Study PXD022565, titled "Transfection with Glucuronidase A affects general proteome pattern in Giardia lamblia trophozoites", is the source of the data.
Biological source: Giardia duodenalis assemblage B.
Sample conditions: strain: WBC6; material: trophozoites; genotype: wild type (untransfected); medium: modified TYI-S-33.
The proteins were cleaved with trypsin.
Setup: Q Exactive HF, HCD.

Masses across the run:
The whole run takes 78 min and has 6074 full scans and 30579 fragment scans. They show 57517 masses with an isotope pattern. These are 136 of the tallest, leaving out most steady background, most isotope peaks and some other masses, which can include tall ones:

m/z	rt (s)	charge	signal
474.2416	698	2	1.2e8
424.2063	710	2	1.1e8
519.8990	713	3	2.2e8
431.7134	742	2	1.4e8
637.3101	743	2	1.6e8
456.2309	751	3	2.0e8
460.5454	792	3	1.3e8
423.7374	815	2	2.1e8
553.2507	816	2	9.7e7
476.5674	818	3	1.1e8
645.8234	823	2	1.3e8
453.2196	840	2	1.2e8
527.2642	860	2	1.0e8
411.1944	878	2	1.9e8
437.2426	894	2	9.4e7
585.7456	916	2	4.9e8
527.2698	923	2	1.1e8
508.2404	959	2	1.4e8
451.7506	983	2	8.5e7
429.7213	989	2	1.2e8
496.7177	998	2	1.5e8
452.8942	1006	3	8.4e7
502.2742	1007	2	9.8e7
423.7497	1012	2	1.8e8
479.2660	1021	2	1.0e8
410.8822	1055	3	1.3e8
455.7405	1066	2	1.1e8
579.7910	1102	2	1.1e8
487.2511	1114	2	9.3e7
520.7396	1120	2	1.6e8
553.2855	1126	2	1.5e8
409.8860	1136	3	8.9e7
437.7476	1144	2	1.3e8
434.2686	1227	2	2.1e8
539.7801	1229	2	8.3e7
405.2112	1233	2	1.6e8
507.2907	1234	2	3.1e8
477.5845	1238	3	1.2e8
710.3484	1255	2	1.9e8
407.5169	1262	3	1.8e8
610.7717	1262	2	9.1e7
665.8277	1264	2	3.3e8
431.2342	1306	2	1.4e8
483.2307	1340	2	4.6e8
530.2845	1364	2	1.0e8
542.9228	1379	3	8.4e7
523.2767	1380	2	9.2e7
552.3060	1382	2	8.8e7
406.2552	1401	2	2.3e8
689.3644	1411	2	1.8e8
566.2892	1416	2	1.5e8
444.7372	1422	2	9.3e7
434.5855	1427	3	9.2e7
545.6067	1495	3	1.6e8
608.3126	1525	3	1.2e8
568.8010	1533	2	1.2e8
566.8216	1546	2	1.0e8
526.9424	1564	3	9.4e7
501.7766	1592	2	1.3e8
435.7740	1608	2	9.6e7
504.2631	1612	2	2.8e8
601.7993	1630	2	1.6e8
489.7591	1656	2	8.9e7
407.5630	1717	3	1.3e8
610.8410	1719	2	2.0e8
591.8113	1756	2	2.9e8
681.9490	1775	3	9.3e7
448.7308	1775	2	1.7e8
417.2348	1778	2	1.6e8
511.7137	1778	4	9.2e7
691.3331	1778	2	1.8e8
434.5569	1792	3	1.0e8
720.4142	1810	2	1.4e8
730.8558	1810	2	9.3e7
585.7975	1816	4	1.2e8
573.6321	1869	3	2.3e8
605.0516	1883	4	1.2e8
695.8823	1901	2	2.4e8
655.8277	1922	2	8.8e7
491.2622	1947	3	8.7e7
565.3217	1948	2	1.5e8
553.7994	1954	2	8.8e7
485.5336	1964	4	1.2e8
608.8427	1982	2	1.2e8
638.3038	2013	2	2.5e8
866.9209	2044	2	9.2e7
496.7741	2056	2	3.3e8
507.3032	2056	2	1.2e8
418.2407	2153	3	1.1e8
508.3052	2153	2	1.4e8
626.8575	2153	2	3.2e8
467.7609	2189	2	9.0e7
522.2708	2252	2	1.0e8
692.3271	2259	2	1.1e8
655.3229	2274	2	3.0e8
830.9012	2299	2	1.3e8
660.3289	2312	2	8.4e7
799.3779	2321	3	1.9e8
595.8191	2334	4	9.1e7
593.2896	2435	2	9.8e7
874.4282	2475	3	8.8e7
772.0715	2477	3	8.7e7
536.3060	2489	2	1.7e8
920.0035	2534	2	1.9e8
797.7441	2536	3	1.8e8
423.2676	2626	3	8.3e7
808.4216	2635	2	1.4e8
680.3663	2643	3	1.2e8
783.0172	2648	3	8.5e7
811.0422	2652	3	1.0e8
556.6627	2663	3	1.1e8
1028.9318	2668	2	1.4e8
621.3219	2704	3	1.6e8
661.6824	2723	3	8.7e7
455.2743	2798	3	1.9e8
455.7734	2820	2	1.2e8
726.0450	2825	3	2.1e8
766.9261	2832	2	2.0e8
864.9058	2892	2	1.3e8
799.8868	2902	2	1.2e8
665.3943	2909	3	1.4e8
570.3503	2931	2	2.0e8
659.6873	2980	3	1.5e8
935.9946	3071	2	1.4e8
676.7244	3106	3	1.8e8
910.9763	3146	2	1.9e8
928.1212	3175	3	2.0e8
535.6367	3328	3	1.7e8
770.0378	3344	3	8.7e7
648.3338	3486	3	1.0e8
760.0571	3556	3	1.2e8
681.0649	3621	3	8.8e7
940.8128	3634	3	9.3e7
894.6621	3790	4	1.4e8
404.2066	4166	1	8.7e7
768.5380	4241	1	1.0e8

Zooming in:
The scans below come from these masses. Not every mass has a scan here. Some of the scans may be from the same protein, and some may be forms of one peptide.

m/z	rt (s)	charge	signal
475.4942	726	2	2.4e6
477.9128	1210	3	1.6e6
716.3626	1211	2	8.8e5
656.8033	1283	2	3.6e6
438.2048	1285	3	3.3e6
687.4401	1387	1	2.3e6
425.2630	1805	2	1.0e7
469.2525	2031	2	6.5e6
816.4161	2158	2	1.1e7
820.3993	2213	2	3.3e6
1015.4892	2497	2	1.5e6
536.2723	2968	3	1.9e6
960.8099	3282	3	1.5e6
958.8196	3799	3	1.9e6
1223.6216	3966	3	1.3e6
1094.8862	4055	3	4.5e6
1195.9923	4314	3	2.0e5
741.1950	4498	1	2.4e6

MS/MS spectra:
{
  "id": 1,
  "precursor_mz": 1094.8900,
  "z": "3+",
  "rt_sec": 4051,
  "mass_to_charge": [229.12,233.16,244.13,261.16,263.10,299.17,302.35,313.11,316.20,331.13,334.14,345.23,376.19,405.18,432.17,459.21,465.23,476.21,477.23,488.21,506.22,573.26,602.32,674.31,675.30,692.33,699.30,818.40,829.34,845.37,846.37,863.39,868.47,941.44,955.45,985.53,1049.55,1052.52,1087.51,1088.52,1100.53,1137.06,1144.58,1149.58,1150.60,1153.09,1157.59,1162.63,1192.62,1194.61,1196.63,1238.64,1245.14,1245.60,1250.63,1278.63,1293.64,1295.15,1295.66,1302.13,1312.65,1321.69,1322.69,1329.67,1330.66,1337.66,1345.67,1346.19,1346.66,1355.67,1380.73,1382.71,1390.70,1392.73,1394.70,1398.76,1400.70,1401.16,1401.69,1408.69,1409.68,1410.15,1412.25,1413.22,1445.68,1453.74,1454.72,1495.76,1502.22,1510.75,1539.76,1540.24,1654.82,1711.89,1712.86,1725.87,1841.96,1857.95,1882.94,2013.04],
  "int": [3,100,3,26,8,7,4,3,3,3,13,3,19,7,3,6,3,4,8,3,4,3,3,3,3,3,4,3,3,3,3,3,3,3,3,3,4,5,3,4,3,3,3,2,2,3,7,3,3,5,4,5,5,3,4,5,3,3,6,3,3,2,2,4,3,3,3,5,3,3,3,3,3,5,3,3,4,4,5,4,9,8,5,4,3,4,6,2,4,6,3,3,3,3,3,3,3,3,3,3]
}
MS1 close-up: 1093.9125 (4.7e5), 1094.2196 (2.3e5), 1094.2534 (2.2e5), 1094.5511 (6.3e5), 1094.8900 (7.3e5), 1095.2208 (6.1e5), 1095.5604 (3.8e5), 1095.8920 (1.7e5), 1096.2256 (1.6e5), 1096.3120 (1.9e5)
Annotated peaks: 465.23 [y4], 1157.59 [y11], 1398.76 [y13], 2013.04 [y19], 1153.09 [y21++], 1295.15 [y24++], 1345.67 [y25++], 1510.75 [y28++], 261.16 [b2], 376.19 [b3], 477.23 [b4], 692.33 [b6], 863.39 [b8], 1337.66 [b24++], 1408.69 [b26++], 1539.76 [b28++], 1144.58 [y21-NH3++], 1502.22 [y28-NH3++], 573.26 [b5-H2O], 674.31 [b6-H2O], 675.30 [b6-NH3], 845.37 [b8-H2O], 846.37 [b8-NH3], 1087.51 [b10-H2O], 1278.63 [b23-NH3++], 233.16 [a2], 1088.52 [p-NH3+++], 229.12 [internal-ID], 244.13 [internal-DK], 263.10 [internal-FD], 313.11 [internal-DTN-H2O], 331.13 [internal-DTN], 334.14 [internal-AFD], 405.18 [internal-AAFD], 432.17 [internal-DTNT], 459.21 [internal-TELD]
Putative peptide: FIDTNTNGIEYGVTELDKLHAQITAAFDAL isolated at M+2
Confidence: 90%
Source protein: H(+)-transporting two-sector ATPase (QR46_3906, A0A132NQY7)

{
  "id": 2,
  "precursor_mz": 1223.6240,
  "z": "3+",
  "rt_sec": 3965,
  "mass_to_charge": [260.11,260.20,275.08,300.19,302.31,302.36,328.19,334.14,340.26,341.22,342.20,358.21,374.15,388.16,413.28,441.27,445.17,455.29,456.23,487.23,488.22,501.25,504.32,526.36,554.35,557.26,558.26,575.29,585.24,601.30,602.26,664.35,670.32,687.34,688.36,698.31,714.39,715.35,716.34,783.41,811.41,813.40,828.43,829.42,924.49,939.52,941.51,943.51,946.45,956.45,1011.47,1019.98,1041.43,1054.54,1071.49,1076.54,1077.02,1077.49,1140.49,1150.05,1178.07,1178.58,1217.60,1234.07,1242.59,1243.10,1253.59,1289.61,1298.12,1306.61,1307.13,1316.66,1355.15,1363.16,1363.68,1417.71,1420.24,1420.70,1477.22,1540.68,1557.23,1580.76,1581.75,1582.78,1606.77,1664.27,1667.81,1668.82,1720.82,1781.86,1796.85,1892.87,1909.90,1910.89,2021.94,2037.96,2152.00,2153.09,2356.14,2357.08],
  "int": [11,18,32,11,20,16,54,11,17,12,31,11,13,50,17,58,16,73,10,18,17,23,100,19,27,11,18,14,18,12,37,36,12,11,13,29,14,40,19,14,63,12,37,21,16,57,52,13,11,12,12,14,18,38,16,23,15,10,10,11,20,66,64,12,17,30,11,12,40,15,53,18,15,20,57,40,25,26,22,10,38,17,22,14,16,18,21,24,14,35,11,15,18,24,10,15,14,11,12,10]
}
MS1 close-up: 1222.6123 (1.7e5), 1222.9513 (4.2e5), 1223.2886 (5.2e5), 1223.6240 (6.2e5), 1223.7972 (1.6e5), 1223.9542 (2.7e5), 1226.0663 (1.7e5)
Annotated peaks: 260.20 [y2], 504.32 [y4], 664.35 [y5], 811.41 [y6], 939.52 [y7], 1054.54 [y8], 1217.60 [y9], 1316.66 [y10], 1417.71 [y11], 1580.76 [y12], 1667.81 [y13], 1781.86 [y14], 1910.89 [y15], 1019.98 [y16++], 2152.00 [y17], 1076.54 [y17++], 1150.05 [y18++], 2356.14 [y19], 1178.58 [y19++], 1243.10 [y20++], 1307.13 [y21++], 1363.68 [y22++], 1477.22 [y24++], 1557.23 [y25++], 1606.77 [y26++], 1664.27 [y27++], 1720.82 [y28++], 340.26 [b3], 455.29 [b4], 554.35 [b5], 714.39 [b6], 828.43 [b7], 941.51 [b8], 1892.87 [y15-H2O], 2021.94 [y16-NH3], 1011.47 [y16-NH3++], 1234.07 [y20-H2O++], 1298.12 [y21-H2O++], 1355.15 [y22-NH3++], 924.49 [b8-NH3], 526.36 [a5], 260.11 [internal-VC(+57.02)], 275.08 [internal-C(+57.02)N], 328.19 [internal-LDV], 334.14 [internal-EGF], 341.22 [internal-NLI], 342.20 [internal-ILD], 358.21 [internal-PFI], 374.15 [internal-VC(+57.02)N], 388.16 [internal-C(+57.02)NL], 441.27 [internal-ILDV], 487.23 [internal-VC(+57.02)NL], 501.25 [internal-C(+57.02)NLI], 1581.75 [y12 M+1], 1668.82 [y13 M+1]
Putative peptide: LILDVC(+57.02)NLIQEGFLQQ(+0.98)NSYTVYDKFC(+57.02)PFIK isolated at M+2
Confidence: 50%
Not ruled out: LILDVC(+57.02)NLIQEGFLQQN(+0.98)SYTVYDKFC(+57.02)PFIK isolated at M+2 (prob. 20%); LILDVC(+57.02)NLIQEGFLQ(+0.98)QNSYTVYDKFC(+57.02)PFIK isolated at M+2 (prob. 15%)
Source protein: H(+)-transporting two-sector ATPase (QR46_3906, A0A132NQY7)

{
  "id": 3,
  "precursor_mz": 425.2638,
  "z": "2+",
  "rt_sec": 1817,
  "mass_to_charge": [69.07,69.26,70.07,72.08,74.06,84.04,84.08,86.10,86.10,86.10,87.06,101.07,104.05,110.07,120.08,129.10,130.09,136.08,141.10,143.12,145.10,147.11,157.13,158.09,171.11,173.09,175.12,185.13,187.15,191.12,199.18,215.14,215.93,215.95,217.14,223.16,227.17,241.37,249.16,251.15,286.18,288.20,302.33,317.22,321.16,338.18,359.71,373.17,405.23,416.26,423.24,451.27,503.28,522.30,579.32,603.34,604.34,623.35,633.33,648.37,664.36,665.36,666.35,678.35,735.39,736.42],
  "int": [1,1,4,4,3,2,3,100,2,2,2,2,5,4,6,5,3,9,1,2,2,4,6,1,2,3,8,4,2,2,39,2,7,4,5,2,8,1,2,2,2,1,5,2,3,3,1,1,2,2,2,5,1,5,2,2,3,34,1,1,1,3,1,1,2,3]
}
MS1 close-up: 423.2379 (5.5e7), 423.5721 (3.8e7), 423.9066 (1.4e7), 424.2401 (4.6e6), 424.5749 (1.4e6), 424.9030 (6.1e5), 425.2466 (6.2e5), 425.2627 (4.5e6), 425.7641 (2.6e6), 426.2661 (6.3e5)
Annotated peaks: 175.12 [y1], 338.18 [y2], 451.27 [y3], 522.30 [y4], 623.35 [y5], 227.17 [b2], 158.09 [y1-NH3], 321.16 [y2-NH3], 359.71 [y6-H2O++], 199.18 [a2], 416.26 [p-H2O++], 145.10 [internal-TA-CO], 157.13 [internal-AL-CO], 173.09 [internal-TA], 185.13 [internal-AL], 187.15 [internal-IT-CO], 215.14 [internal-IT], 286.18 [internal-ITA], 74.06 [immonium T], 86.10 [immonium L/I], 136.08 [immonium Y]
Putative peptide: LITALYR
Confidence: 99%
Source protein: H(+)-transporting two-sector ATPase (QR46_3906, A0A132NQY7)

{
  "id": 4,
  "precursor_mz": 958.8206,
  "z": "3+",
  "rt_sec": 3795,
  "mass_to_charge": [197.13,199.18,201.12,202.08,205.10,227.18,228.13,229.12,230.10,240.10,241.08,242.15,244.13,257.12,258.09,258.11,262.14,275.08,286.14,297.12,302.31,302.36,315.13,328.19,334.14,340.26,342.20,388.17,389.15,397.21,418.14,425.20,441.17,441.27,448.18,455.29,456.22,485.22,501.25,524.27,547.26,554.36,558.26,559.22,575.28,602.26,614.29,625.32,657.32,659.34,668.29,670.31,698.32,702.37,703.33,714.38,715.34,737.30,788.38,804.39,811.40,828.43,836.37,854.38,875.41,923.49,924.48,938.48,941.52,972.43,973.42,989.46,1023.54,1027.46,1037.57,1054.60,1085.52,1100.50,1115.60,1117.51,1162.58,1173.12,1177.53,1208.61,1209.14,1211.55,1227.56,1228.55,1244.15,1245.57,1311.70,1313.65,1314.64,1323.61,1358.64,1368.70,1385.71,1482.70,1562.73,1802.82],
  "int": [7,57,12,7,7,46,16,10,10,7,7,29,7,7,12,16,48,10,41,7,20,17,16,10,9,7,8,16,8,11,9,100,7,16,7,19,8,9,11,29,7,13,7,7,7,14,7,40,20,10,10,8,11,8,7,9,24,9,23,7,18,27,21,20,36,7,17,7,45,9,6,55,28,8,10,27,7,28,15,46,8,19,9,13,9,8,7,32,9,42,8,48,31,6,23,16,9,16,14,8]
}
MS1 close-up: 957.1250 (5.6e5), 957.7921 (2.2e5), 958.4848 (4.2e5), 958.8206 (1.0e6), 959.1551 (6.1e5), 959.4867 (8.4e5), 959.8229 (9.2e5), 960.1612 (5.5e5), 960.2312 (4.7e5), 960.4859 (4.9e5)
Annotated peaks: 262.14 [y2], 425.20 [y3], 524.27 [y4], 625.32 [y5], 788.38 [y6], 875.41 [y7], 989.46 [y8], 1117.51 [y9], 1245.57 [y10], 227.18 [b2], 340.26 [b3], 455.29 [b4], 554.36 [b5], 714.38 [b6], 828.43 [b7], 941.52 [b8], 1054.60 [b9], 1311.70 [b11], 1368.70 [b12], 244.13 [y2-H2O], 972.43 [y8-NH3], 1100.50 [y9-NH3], 1227.56 [y10-H2O], 1228.55 [y10-NH3], 614.29 [y10-H2O++], 1802.82 [y15-NH3], 811.40 [b7-NH3], 923.49 [b8-H2O], 924.48 [b8-NH3], 1037.57 [b9-NH3], 199.18 [a2], 201.12 [internal-TV], 202.08 [internal-NS], 205.10 [internal-GF], 228.13 [internal-NL], 229.12 [internal-LD], 240.10 [internal-QE-H2O], 242.15 [internal-IQ], 257.12 [internal-QQ], 258.11 [internal-QE], 275.08 [internal-C(+57.02)N], 297.12 [internal-QEG-H2O], 315.13 [internal-QEG], 328.19 [internal-LDV], 334.14 [internal-EGF], 342.20 [internal-ILD], 388.17 [internal-C(+57.02)NL], 441.27 [internal-ILDV], 501.25 [internal-C(+57.02)NLI]
Putative peptide: LILDVC(+57.02)NLIQEGFLQQNSYTVYDK isolated at M+1
Confidence: 99%
Source protein: H(+)-transporting two-sector ATPase (QR46_3906, A0A132NQY7)

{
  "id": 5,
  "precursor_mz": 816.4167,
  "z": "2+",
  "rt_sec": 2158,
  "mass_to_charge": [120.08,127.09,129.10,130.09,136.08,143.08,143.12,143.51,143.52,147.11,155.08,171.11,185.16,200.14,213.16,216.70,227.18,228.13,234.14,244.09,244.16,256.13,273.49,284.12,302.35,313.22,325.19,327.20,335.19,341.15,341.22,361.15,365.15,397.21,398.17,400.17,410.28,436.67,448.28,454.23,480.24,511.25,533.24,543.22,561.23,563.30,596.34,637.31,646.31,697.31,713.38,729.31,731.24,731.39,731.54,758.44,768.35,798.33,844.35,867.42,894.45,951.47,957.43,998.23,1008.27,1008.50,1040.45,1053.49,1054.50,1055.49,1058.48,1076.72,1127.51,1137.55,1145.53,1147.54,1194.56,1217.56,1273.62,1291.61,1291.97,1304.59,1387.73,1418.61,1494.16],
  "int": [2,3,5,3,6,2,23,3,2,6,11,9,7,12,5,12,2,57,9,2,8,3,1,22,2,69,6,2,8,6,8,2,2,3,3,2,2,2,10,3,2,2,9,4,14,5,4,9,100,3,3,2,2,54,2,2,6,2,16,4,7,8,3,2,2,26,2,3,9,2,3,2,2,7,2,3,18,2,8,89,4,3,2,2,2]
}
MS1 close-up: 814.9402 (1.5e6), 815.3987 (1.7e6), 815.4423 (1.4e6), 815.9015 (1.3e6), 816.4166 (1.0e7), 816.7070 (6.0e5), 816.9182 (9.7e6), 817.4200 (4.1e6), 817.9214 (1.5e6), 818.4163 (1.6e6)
Annotated peaks: 147.11 [y1], 234.14 [y2], 335.19 [y3], 448.28 [y4], 563.30 [y5], 731.39 [y7], 894.45 [y8], 951.47 [y9], 1008.50 [y10], 1137.55 [y11], 1194.56 [y12], 1291.61 [y13], 646.31 [y13++], 171.11 [b2], 228.13 [b3], 341.22 [b4], 129.10 [y1-H2O], 130.09 [y1-NH3], 713.38 [y7-H2O], 637.31 [y13-H2O++], 143.12 [a2], 200.14 [a3], 313.22 [a4], 127.09 [internal-PG-CO], 155.08 [internal-PG], 244.09 [internal-GEG], 284.12 [internal-PGE], 325.19 [internal-GGIP], 341.15 [internal-PGEG], 398.17 [internal-PGEGG], 561.23 [internal-PGEGGY], 136.08 [immonium Y]
Putative peptide: LGGIPGEGGYPADLTSK
Confidence: 99%
Source protein: H(+)-transporting two-sector ATPase (QR46_3906, A0A132NQY7)
Looks chimeric with: VLNSYWVAQDGSYK (2+), giving 213.16 [b2], 327.20 [b3], 397.21 [y3], 454.23 [y4], 697.31 [y6], 768.35 [y7], 867.42 [y8], 1053.49 [y9]

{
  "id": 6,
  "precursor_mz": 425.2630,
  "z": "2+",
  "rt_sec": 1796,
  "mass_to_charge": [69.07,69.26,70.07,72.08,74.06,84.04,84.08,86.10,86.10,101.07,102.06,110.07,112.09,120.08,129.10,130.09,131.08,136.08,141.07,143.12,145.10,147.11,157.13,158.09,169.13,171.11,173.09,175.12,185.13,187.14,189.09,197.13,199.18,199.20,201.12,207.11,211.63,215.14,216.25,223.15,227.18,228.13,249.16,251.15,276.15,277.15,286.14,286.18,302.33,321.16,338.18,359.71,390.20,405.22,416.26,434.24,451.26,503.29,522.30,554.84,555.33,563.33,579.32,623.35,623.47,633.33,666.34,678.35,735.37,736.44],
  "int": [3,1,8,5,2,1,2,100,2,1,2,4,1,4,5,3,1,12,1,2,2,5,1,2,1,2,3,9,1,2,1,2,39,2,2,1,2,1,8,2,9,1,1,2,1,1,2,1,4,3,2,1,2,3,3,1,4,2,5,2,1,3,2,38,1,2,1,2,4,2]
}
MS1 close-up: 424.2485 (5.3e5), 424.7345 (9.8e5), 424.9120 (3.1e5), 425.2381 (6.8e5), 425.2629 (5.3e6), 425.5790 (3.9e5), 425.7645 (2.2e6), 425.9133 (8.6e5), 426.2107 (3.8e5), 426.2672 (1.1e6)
The same precursor as scan 3 and at about the same time. Shared peaks include that scan's b2, y1, y2, y3, y4 and y5.
Annotated peaks: 175.12 [y1], 338.18 [y2], 451.26 [y3], 522.30 [y4], 623.35 [y5], 736.44 [y6], 227.18 [b2], 158.09 [y1-NH3], 321.16 [y2-NH3], 434.24 [y3-NH3], 359.71 [y6-H2O++], 199.18 [a2], 416.26 [p-H2O++], 145.10 [internal-TA-CO], 157.13 [internal-AL-CO], 173.09 [internal-TA], 185.13 [internal-AL], 187.14 [internal-IT-CO], 197.13 [internal-IT-H2O], 215.14 [internal-IT], 249.16 [internal-LY-CO], 277.15 [internal-LY], 286.18 [internal-ITA], 74.06 [immonium T], 86.10 [immonium L/I], 112.09 [immonium R-NH3], 136.08 [immonium Y]
Putative peptide: LITALYR
Confidence: 99%
Source protein: H(+)-transporting two-sector ATPase (QR46_3906, A0A132NQY7)

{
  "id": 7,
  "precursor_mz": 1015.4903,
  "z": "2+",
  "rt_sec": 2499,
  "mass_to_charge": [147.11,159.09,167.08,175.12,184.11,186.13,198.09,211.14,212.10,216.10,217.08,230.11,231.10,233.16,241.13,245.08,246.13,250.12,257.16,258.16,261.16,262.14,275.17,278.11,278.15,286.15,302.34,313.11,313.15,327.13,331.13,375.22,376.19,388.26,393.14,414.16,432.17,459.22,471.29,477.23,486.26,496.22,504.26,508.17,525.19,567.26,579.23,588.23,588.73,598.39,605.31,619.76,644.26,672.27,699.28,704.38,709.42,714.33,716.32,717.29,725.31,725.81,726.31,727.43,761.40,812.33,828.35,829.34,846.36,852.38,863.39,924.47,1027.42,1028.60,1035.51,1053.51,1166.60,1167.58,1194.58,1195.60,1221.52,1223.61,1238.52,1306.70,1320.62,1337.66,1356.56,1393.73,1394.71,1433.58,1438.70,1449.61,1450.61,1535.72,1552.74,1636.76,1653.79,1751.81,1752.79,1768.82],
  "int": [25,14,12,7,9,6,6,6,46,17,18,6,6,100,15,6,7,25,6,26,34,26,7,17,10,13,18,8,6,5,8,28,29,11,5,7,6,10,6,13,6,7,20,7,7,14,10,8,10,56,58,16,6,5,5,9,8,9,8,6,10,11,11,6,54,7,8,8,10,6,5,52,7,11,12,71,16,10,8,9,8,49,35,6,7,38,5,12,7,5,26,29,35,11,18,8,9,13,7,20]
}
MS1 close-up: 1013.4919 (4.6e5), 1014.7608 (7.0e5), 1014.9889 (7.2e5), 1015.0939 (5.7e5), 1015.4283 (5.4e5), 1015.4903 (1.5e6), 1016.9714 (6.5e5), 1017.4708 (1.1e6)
Annotated peaks: 147.11 [y1], 262.14 [y2], 375.22 [y3], 504.26 [y4], 605.31 [y5], 704.38 [y6], 761.40 [y7], 924.47 [y8], 1053.51 [y9], 1166.60 [y10], 1223.61 [y11], 1337.66 [y12], 1438.70 [y13], 1552.74 [y14], 1653.79 [y15], 1768.82 [y16], 261.16 [b2], 376.19 [b3], 477.23 [b4], 863.39 [b8], 486.26 [y4-H2O], 1035.51 [y9-H2O], 1320.62 [y12-NH3], 1535.72 [y14-NH3], 1751.81 [y16-NH3], 459.22 [b4-H2O], 846.36 [b8-NH3], 1636.76 [b15-H2O], 233.16 [a2], 198.09 [internal-TN-H2O], 216.10 [internal-TN], 217.08 [internal-DT], 231.10 [internal-TE], 313.11 [internal-DTN-H2O], 331.13 [internal-DTN]
Putative peptide: FIDTNTNGIEYGVTELDK isolated at M+1
Confidence: 99%
Source protein: H(+)-transporting two-sector ATPase (QR46_3906, A0A132NQY7)

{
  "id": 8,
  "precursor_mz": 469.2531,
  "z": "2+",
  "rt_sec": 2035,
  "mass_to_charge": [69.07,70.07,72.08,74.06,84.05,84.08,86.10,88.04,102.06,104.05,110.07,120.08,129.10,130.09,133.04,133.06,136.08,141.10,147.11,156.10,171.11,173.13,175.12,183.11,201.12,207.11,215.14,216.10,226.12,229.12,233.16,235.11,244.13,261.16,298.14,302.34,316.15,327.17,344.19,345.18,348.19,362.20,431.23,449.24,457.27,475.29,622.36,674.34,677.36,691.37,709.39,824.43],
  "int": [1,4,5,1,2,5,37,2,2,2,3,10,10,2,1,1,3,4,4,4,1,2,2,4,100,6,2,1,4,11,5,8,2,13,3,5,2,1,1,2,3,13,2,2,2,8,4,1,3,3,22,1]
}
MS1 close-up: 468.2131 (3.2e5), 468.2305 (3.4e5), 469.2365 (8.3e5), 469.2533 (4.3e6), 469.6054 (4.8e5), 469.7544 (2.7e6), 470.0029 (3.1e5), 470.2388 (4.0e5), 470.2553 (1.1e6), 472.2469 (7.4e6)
Annotated peaks: 147.11 [y1], 261.16 [y2], 362.20 [y3], 475.29 [y4], 622.36 [y5], 709.39 [y6], 229.12 [b2], 316.15 [b3], 129.10 [y1-H2O], 130.09 [y1-NH3], 244.13 [y2-NH3], 344.19 [y3-H2O], 345.18 [y3-NH3], 457.27 [y4-H2O], 691.37 [y6-H2O], 298.14 [b3-H2O], 88.04 [a1], 201.12 [a2], 207.11 [internal-SF-CO], 215.14 [internal-LT], 216.10 [internal-TN], 235.11 [internal-SF], 348.19 [internal-LSF], 449.24 [internal-SFLT], 74.06 [immonium T], 84.08 [immonium K-NH3], 86.10 [immonium L/I], 120.08 [immonium F]
Putative peptide: DLSFLTNK
Confidence: 50%
Not ruled out: DISFLTNK (prob. 50%)
The I/L forms fit the peaks equally well.
Source protein: H(+)-transporting two-sector ATPase (QR46_3906, A0A132NQY7)

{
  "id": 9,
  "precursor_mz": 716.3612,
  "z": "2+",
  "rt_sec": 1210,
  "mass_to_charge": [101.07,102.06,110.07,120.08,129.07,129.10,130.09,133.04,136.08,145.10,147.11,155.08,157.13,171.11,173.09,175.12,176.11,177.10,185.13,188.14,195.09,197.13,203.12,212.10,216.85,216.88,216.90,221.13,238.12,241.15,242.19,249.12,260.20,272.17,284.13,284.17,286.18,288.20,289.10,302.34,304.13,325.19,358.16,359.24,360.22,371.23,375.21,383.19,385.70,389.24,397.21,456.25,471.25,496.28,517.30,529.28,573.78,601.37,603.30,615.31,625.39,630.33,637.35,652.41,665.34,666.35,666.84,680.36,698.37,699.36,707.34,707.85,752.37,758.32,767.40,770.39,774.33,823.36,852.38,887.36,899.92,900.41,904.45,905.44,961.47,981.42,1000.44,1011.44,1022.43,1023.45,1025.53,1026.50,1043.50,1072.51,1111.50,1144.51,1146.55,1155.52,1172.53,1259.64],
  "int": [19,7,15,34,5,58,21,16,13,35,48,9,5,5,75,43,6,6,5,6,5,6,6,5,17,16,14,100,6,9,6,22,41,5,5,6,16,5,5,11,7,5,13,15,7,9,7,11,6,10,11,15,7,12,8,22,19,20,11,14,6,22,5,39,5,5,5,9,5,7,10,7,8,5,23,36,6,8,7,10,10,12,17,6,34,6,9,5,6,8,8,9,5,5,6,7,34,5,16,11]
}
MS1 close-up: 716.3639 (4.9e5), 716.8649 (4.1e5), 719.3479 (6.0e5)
Annotated peaks: 147.11 [y1], 260.20 [y2], 389.24 [y3], 517.30 [y4], 680.36 [y5], 767.40 [y6], 904.45 [y7], 961.47 [y8], 1146.55 [y10], 573.78 [y10++], 1259.64 [y11], 630.33 [y11++], 173.09 [b2], 286.18 [b3], 471.25 [b5], 665.34 [b7], 752.37 [b8], 1043.50 [b10], 1172.53 [b11], 129.10 [y1-H2O], 130.09 [y1-NH3], 242.19 [y2-H2O], 371.23 [y3-H2O], 1072.51 [y9-NH3], 155.08 [b2-H2O], 325.19 [b4-H2O], 1155.52 [b11-NH3], 145.10 [a2], 707.85 [p-NH3++], 101.07 [immonium Q], 102.06 [immonium E], 110.07 [immonium H], 136.08 [immonium Y]
Putative peptide: TALGQGHSYQELK
Confidence: 90%
Source protein: H(+)-transporting two-sector ATPase (QR46_3906, A0A132NQY7)

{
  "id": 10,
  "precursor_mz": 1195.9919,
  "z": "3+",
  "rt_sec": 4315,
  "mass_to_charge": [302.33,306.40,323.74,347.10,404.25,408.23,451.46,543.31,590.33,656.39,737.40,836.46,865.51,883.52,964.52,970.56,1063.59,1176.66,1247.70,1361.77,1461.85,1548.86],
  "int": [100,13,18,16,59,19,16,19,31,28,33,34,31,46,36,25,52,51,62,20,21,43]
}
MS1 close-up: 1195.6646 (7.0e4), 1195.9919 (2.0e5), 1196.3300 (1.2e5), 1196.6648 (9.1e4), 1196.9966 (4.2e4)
Annotated peaks: 404.25 [y4], 590.33 [y5], 737.40 [y6], 836.46 [y7], 964.52 [y8], 1063.59 [y9], 1176.66 [y10], 1247.70 [y11], 1461.85 [y13], 1548.86 [y14], 543.31 [b6], 656.39 [b7], 883.52 [b10], 970.56 [b11], 865.51 [b10-H2O]
Putative peptide: IGSVSVIGAVSPAAGDLSDAVAVSTLAIVQVFWGLSK isolated at M+1
Confidence: 90%
Source protein: H(+)-transporting two-sector ATPase (QR46_3906, A0A132NQY7)

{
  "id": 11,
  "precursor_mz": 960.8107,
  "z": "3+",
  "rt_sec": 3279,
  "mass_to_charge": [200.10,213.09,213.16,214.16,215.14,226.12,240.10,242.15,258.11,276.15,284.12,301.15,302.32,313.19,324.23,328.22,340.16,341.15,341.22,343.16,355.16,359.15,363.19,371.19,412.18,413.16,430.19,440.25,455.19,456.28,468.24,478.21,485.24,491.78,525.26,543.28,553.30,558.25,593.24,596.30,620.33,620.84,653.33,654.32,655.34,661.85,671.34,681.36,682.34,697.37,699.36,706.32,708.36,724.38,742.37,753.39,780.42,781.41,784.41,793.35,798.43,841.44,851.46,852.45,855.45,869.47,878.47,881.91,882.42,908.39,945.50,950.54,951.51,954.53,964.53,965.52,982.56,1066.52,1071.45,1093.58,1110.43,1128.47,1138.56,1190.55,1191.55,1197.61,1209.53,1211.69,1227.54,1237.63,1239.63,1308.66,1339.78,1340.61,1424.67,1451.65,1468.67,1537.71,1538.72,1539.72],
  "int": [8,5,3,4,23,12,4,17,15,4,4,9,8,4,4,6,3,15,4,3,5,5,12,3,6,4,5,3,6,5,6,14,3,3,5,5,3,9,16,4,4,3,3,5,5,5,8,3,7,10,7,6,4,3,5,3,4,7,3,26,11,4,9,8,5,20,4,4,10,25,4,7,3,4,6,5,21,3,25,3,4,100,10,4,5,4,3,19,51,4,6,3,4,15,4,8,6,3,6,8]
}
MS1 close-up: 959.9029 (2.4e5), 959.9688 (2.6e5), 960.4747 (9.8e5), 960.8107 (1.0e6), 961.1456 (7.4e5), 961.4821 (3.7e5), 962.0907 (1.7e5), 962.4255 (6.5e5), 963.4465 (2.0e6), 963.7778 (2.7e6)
Annotated peaks: 276.15 [y2], 363.19 [y3], 478.21 [y4], 593.24 [y5], 706.32 [y6], 793.35 [y7], 908.39 [y8], 1071.45 [y9], 1128.47 [y10], 1227.54 [y11], 1340.61 [y12], 1468.67 [y13], 1539.72 [y14], 215.14 [b2], 328.22 [b3], 456.28 [b4], 699.36 [b6], 798.43 [b7], 869.47 [b8], 982.56 [b9], 1209.53 [y11-H2O], 1451.65 [y13-NH3], 553.30 [b5-NH3], 681.36 [b6-H2O], 682.34 [b6-NH3], 780.42 [b7-H2O], 781.41 [b7-NH3], 851.46 [b8-H2O], 852.45 [b8-NH3], 964.53 [b9-H2O], 965.52 [b9-NH3], 1093.58 [b10-NH3], 200.10 [internal-AQ], 213.16 [internal-LV], 214.16 [internal-LQ-CO], 240.10 [internal-QE-H2O], 242.15 [internal-LQ], 258.11 [internal-QE], 301.15 [internal-TAQ], 313.19 [internal-AIQ], 341.15 [internal-QET-H2O], 341.22 [internal-QLV], 343.16 [internal-NEV], 359.15 [internal-QET], 371.19 [internal-IQE], 430.19 [internal-QETA], 485.24 [internal-LQNE]
Putative peptide: TLLQNEVAIQETAQLVGYDSLDDSEK isolated at M+1
Confidence: 98%
Source protein: H(+)-transporting two-sector ATPase (QR46_3906, A0A132NQY7)

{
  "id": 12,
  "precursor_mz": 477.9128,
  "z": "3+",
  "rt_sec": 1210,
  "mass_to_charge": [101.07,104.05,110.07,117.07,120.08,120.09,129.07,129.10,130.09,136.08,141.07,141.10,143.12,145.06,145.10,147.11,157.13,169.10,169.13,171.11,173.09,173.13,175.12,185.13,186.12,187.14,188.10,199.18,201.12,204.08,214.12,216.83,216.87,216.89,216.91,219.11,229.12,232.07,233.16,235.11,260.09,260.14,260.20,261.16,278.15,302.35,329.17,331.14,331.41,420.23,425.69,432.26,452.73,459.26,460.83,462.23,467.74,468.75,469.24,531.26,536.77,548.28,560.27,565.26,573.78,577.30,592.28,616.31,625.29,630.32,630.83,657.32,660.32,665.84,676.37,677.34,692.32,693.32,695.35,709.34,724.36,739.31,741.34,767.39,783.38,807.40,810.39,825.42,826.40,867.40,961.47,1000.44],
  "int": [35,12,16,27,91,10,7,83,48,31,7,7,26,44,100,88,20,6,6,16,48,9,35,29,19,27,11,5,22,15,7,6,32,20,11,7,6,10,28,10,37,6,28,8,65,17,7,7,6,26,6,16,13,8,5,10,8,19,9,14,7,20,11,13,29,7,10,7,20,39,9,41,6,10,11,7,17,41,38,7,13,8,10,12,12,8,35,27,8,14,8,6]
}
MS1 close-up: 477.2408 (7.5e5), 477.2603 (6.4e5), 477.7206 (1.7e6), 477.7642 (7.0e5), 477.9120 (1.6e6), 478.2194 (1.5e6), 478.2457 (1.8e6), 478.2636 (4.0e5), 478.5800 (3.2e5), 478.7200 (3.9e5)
Same neutral mass as scan 9, in a different charge state and at about the same time. Shared peaks include scan 9's b2, y1, y2, y6, y8, y10++ and y11++.
Annotated peaks: 147.11 [y1], 260.20 [y2], 767.39 [y6], 452.73 [y7++], 961.47 [y8], 573.78 [y10++], 630.32 [y11++], 665.84 [y12++], 173.09 [b2], 129.10 [y1-H2O], 130.09 [y1-NH3], 565.26 [y10-NH3++], 145.10 [a2], 101.07 [immonium Q], 110.07 [immonium H], 136.08 [immonium Y]
Putative peptide: TALGQGHSYQELK
Confidence: 99%
Source protein: H(+)-transporting two-sector ATPase (QR46_3906, A0A132NQY7)
Looks chimeric with: SGDFQC(+57.02)LK (2+), giving 145.06 [b2], 260.09 [b3], 420.23 [y3], 548.28 [y4], 695.35 [y5], 810.39 [y6], 867.40 [y7]

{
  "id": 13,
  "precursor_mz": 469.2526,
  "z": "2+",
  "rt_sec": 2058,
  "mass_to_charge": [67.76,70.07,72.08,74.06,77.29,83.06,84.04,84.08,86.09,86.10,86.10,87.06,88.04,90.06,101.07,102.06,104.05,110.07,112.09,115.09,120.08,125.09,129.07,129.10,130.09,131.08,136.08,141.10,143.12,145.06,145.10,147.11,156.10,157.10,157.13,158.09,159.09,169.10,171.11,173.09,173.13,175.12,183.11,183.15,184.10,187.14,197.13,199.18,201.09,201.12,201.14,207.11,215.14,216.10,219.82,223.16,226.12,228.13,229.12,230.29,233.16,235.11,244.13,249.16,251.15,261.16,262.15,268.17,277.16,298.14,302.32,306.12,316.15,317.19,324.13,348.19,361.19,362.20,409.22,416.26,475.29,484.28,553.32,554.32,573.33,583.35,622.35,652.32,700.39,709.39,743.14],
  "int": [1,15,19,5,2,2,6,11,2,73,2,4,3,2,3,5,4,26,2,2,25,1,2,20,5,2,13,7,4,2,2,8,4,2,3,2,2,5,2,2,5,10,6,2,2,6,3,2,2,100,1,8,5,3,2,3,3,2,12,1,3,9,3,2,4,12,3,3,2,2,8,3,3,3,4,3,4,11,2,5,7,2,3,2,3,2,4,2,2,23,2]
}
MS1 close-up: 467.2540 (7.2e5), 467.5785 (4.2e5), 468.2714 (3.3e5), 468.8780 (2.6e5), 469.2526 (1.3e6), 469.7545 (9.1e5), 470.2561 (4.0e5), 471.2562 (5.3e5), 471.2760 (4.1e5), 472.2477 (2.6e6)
Annotated peaks: 147.11 [y1], 261.16 [y2], 362.20 [y3], 475.29 [y4], 622.35 [y5], 709.39 [y6], 229.12 [b2], 316.15 [b3], 129.10 [y1-H2O], 130.09 [y1-NH3], 244.13 [y2-NH3], 298.14 [b3-H2O], 88.04 [a1], 201.12 [a2], 187.14 [internal-LT-CO], 197.13 [internal-LT-H2O], 207.11 [internal-SF-CO], 215.14 [internal-LT], 216.10 [internal-TN], 235.11 [internal-SF], 348.19 [internal-LSF], 74.06 [immonium T], 84.08 [immonium K-NH3], 86.10 [immonium L/I], 87.06 [immonium N], 120.08 [immonium F]
Putative peptide: DLSFLTNK
Confidence: 50%
Not ruled out: DISFLTNK (prob. 50%)
The I/L forms fit the peaks equally well.
Source protein: H(+)-transporting two-sector ATPase (QR46_3906, A0A132NQY7)

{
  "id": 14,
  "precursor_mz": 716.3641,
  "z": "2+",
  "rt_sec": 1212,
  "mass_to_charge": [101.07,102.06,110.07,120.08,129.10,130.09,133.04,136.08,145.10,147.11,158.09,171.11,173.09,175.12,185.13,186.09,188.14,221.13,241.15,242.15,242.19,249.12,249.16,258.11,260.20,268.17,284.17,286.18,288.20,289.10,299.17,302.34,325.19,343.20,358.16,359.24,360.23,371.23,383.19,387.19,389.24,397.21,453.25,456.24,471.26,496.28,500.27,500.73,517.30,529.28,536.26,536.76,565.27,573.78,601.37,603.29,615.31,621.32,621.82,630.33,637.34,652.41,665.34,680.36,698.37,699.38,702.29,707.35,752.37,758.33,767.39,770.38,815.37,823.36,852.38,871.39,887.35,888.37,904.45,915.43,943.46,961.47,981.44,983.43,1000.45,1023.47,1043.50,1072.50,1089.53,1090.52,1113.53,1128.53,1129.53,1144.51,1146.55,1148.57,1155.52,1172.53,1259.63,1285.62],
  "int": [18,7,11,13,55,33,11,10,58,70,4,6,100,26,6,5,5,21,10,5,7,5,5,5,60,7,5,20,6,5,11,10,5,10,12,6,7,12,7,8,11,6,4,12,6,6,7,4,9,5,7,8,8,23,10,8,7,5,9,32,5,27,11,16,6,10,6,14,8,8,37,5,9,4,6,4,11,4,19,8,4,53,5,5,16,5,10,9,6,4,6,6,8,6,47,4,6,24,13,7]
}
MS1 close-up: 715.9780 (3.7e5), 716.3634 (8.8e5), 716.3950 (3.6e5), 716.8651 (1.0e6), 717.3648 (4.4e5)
Same neutral mass as scan 12, in a different charge state and at about the same time. The peaks in common include that scan's b2, y1, y2, y6, y8, y10++ and y11++.
Annotated peaks: 147.11 [y1], 260.20 [y2], 389.24 [y3], 517.30 [y4], 680.36 [y5], 767.39 [y6], 904.45 [y7], 961.47 [y8], 1089.53 [y9], 1146.55 [y10], 573.78 [y10++], 1259.63 [y11], 630.33 [y11++], 173.09 [b2], 286.18 [b3], 343.20 [b4], 471.26 [b5], 665.34 [b7], 752.37 [b8], 915.43 [b9], 1043.50 [b10], 1172.53 [b11], 1285.62 [b12], 129.10 [y1-H2O], 130.09 [y1-NH3], 242.19 [y2-H2O], 371.23 [y3-H2O], 500.27 [y4-NH3], 943.46 [y8-H2O], 1072.50 [y9-NH3], 536.26 [y9-H2O++], 536.76 [y9-NH3++], 1129.53 [y10-NH3], 565.27 [y10-NH3++], 621.32 [y11-H2O++], 268.17 [b3-H2O], 325.19 [b4-H2O], 453.25 [b5-H2O], 145.10 [a2], 637.34 [a7], 707.35 [p-H2O++], 158.09 [internal-GQ-CO], 171.11 [internal-LG], 185.13 [internal-AL], 186.09 [internal-GQ], 242.15 [internal-ALG], 258.11 [internal-QE], 299.17 [internal-LGQ], 101.07 [immonium Q], 102.06 [immonium E], 110.07 [immonium H], 136.08 [immonium Y]
Putative peptide: TALGQGHSYQELK
Confidence: 99%
Source protein: H(+)-transporting two-sector ATPase (QR46_3906, A0A132NQY7)

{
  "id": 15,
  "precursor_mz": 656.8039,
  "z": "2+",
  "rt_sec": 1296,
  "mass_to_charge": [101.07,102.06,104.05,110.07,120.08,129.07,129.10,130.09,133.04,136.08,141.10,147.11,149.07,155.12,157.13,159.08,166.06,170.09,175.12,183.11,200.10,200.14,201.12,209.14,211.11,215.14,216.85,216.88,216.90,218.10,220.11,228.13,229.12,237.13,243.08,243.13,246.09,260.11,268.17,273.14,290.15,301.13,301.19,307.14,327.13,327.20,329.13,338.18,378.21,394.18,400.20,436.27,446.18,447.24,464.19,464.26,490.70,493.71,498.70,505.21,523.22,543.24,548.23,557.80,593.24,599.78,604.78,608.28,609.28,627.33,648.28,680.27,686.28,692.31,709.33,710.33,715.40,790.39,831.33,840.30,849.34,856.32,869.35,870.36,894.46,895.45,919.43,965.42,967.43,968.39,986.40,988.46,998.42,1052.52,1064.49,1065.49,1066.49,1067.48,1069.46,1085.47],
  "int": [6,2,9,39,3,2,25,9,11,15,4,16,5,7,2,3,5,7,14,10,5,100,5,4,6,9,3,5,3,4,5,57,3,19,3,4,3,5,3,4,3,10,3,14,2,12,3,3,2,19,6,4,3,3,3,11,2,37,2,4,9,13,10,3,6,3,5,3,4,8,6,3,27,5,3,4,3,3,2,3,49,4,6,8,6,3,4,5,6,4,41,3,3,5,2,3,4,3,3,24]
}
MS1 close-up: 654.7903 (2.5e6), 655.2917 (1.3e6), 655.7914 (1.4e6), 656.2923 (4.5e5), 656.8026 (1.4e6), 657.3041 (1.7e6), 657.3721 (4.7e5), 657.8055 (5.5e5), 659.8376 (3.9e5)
Annotated peaks: 147.11 [y1], 307.14 [y2], 394.18 [y3], 523.22 [y4], 686.28 [y5], 849.34 [y6], 986.40 [y7], 493.71 [y7++], 1085.47 [y8], 543.24 [y8++], 599.78 [y9++], 228.13 [b2], 327.20 [b3], 464.26 [b4], 627.33 [b5], 790.39 [b6], 919.43 [b7], 129.10 [y1-H2O], 130.09 [y1-NH3], 505.21 [y4-H2O], 831.33 [y6-H2O], 968.39 [y7-H2O], 211.11 [b2-NH3], 447.24 [b4-NH3], 988.46 [b8-H2O], 200.14 [a2], 436.27 [a4], 209.14 [internal-VH-CO], 237.13 [internal-VH], 273.14 [internal-HY-CO], 301.13 [internal-HY], 327.13 [internal-YY], 400.20 [internal-VHY], 464.19 [internal-HYY], 593.24 [internal-HYYE], 102.06 [immonium E], 110.07 [immonium H], 133.04 [immonium C(cam)], 136.08 [immonium Y]
Putative peptide: NIVHYYESC(+57.02)K
Confidence: 99%
Source protein: H(+)-transporting two-sector ATPase (QR46_3906, A0A132NQY7)

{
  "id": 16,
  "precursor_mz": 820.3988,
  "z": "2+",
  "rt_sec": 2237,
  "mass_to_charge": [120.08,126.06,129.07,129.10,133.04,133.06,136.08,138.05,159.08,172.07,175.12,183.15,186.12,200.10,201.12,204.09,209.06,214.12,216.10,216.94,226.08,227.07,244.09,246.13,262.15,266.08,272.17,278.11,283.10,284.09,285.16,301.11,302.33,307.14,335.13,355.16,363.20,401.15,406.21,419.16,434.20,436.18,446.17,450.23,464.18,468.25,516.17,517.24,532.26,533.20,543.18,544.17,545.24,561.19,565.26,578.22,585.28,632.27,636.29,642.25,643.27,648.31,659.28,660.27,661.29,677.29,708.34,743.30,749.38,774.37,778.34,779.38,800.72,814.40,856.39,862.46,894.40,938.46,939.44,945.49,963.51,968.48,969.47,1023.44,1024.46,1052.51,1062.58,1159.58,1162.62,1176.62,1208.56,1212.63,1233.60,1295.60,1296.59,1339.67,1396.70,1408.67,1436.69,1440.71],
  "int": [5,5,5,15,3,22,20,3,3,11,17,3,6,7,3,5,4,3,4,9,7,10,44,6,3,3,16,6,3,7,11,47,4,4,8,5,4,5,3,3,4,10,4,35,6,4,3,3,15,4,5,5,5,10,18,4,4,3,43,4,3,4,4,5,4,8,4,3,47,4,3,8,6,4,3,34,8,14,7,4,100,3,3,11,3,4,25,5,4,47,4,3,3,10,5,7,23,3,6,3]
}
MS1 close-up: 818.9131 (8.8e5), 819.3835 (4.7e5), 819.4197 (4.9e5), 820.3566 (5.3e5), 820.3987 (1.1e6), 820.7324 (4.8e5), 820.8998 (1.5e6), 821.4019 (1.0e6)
Annotated peaks: 175.12 [y1], 262.15 [y2], 363.20 [y3], 450.23 [y4], 565.26 [y5], 636.29 [y6], 749.38 [y7], 862.46 [y8], 963.51 [y9], 1062.58 [y10], 1176.62 [y11], 1339.67 [y12], 1396.70 [y13], 244.09 [b2], 301.11 [b3], 464.18 [b4], 578.22 [b5], 677.29 [b6], 945.49 [y9-H2O], 226.08 [b2-H2O], 227.07 [b2-NH3], 283.10 [b3-H2O], 284.09 [b3-NH3], 446.17 [b4-H2O], 561.19 [b5-NH3], 659.28 [b6-H2O], 216.10 [a2], 436.18 [a4], 186.12 [internal-NV-CO], 201.12 [internal-VT], 214.12 [internal-NV], 278.11 [internal-YN], 335.13 [internal-GYN], 434.20 [internal-GYNV], 136.08 [immonium Y]
Putative peptide: DQGYNVTLLADSTSR
Confidence: 99%
Source protein: H(+)-transporting two-sector ATPase (QR46_3906, A0A132NQY7)

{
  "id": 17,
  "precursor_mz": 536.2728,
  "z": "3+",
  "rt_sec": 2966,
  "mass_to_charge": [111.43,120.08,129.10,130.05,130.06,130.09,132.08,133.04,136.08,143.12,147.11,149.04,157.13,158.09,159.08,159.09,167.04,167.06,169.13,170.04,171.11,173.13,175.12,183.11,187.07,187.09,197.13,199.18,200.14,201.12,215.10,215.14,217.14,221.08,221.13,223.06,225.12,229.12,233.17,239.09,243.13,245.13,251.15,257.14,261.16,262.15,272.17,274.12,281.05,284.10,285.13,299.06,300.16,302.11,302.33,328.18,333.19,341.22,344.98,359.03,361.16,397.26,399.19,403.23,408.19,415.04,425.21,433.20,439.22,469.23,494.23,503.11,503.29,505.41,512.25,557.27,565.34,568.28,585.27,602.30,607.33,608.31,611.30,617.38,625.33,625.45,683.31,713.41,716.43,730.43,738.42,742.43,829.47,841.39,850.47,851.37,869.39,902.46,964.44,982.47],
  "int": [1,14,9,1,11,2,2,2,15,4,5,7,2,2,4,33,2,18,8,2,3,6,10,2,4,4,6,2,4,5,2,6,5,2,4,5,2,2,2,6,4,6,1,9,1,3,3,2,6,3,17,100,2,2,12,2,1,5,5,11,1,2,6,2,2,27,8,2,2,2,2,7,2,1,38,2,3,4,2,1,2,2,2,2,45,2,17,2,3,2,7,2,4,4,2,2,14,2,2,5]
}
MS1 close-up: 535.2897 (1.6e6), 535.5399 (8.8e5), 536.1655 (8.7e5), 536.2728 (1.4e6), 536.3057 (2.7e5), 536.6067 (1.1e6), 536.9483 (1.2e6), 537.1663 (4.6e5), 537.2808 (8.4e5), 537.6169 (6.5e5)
Annotated peaks: 175.12 [y1], 262.15 [y2], 425.21 [y3], 512.25 [y4], 625.33 [y5], 738.42 [y6], 285.13 [b2], 469.23 [b4], 568.28 [b5], 683.31 [b6], 869.39 [b7], 982.47 [b8], 158.09 [y1-NH3], 245.13 [y2-NH3], 408.19 [y3-NH3], 494.23 [y4-H2O], 607.33 [y5-H2O], 608.31 [y5-NH3], 851.37 [b7-H2O], 257.14 [a2], 399.19 [internal-PSVD], 585.27 [internal-PSVDW], 120.08 [immonium F], 136.08 [immonium Y], 159.09 [immonium W]
Putative peptide: HFPSVDWLISYSR
Confidence: 99%
Source protein: H(+)-transporting two-sector ATPase (QR46_3906, A0A132NQY7)

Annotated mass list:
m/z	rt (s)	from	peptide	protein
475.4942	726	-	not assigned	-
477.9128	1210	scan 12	TALGQGHSYQELK	H(+)-transporting two-sector ATPase (A0A132NQY7)
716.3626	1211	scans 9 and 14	TALGQGHSYQELK	H(+)-transporting two-sector ATPase (A0A132NQY7)
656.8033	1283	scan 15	NIVHYYESC(+57.02)K	H(+)-transporting two-sector ATPase (A0A132NQY7)
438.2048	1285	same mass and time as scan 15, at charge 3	NIVHYYESC(+57.02)K	H(+)-transporting two-sector ATPase (A0A132NQY7)
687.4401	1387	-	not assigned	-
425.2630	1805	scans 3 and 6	LITALYR	H(+)-transporting two-sector ATPase (A0A132NQY7)
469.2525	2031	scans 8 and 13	DLSFLTNK (I or L uncertain)	H(+)-transporting two-sector ATPase (A0A132NQY7)
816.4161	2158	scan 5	LGGIPGEGGYPADLTSK	H(+)-transporting two-sector ATPase (A0A132NQY7)
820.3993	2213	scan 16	DQGYNVTLLADSTSR	H(+)-transporting two-sector ATPase (A0A132NQY7)
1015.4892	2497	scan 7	FIDTNTNGIEYGVTELDK isolated at M+1	H(+)-transporting two-sector ATPase (A0A132NQY7)
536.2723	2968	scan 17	HFPSVDWLISYSR	H(+)-transporting two-sector ATPase (A0A132NQY7)
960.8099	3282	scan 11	TLLQNEVAIQETAQLVGYDSLDDSEK isolated at M+1	H(+)-transporting two-sector ATPase (A0A132NQY7)
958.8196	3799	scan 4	LILDVC(+57.02)NLIQEGFLQQNSYTVYDK isolated at M+1	H(+)-transporting two-sector ATPase (A0A132NQY7)
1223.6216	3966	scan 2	LILDVC(+57.02)NLIQEGFLQQ(+0.98)NSYTVYDKFC(+57.02)PFIK isolated at M+2 (uncertain)	H(+)-transporting two-sector ATPase (A0A132NQY7)
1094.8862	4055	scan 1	FIDTNTNGIEYGVTELDKLHAQITAAFDAL isolated at M+2	H(+)-transporting two-sector ATPase (A0A132NQY7)
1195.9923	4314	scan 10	IGSVSVIGAVSPAAGDLSDAVAVSTLAIVQVFWGLSK isolated at M+1	H(+)-transporting two-sector ATPase (A0A132NQY7)
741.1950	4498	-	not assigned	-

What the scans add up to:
- Scans 1, 2, 3, 4, 5, 6, 7, 8, 9, 10, 11, 12, 13, 14, 15, 16 and 17: 13 peptides of H(+)-transporting two-sector ATPase (QR46_3906, A0A132NQY7). These scans cover residues 376-390, 402-418, 466-502, 509-521, 534-541, 546-601, 608-630, 636-642 and 645-674 of its 674 residues.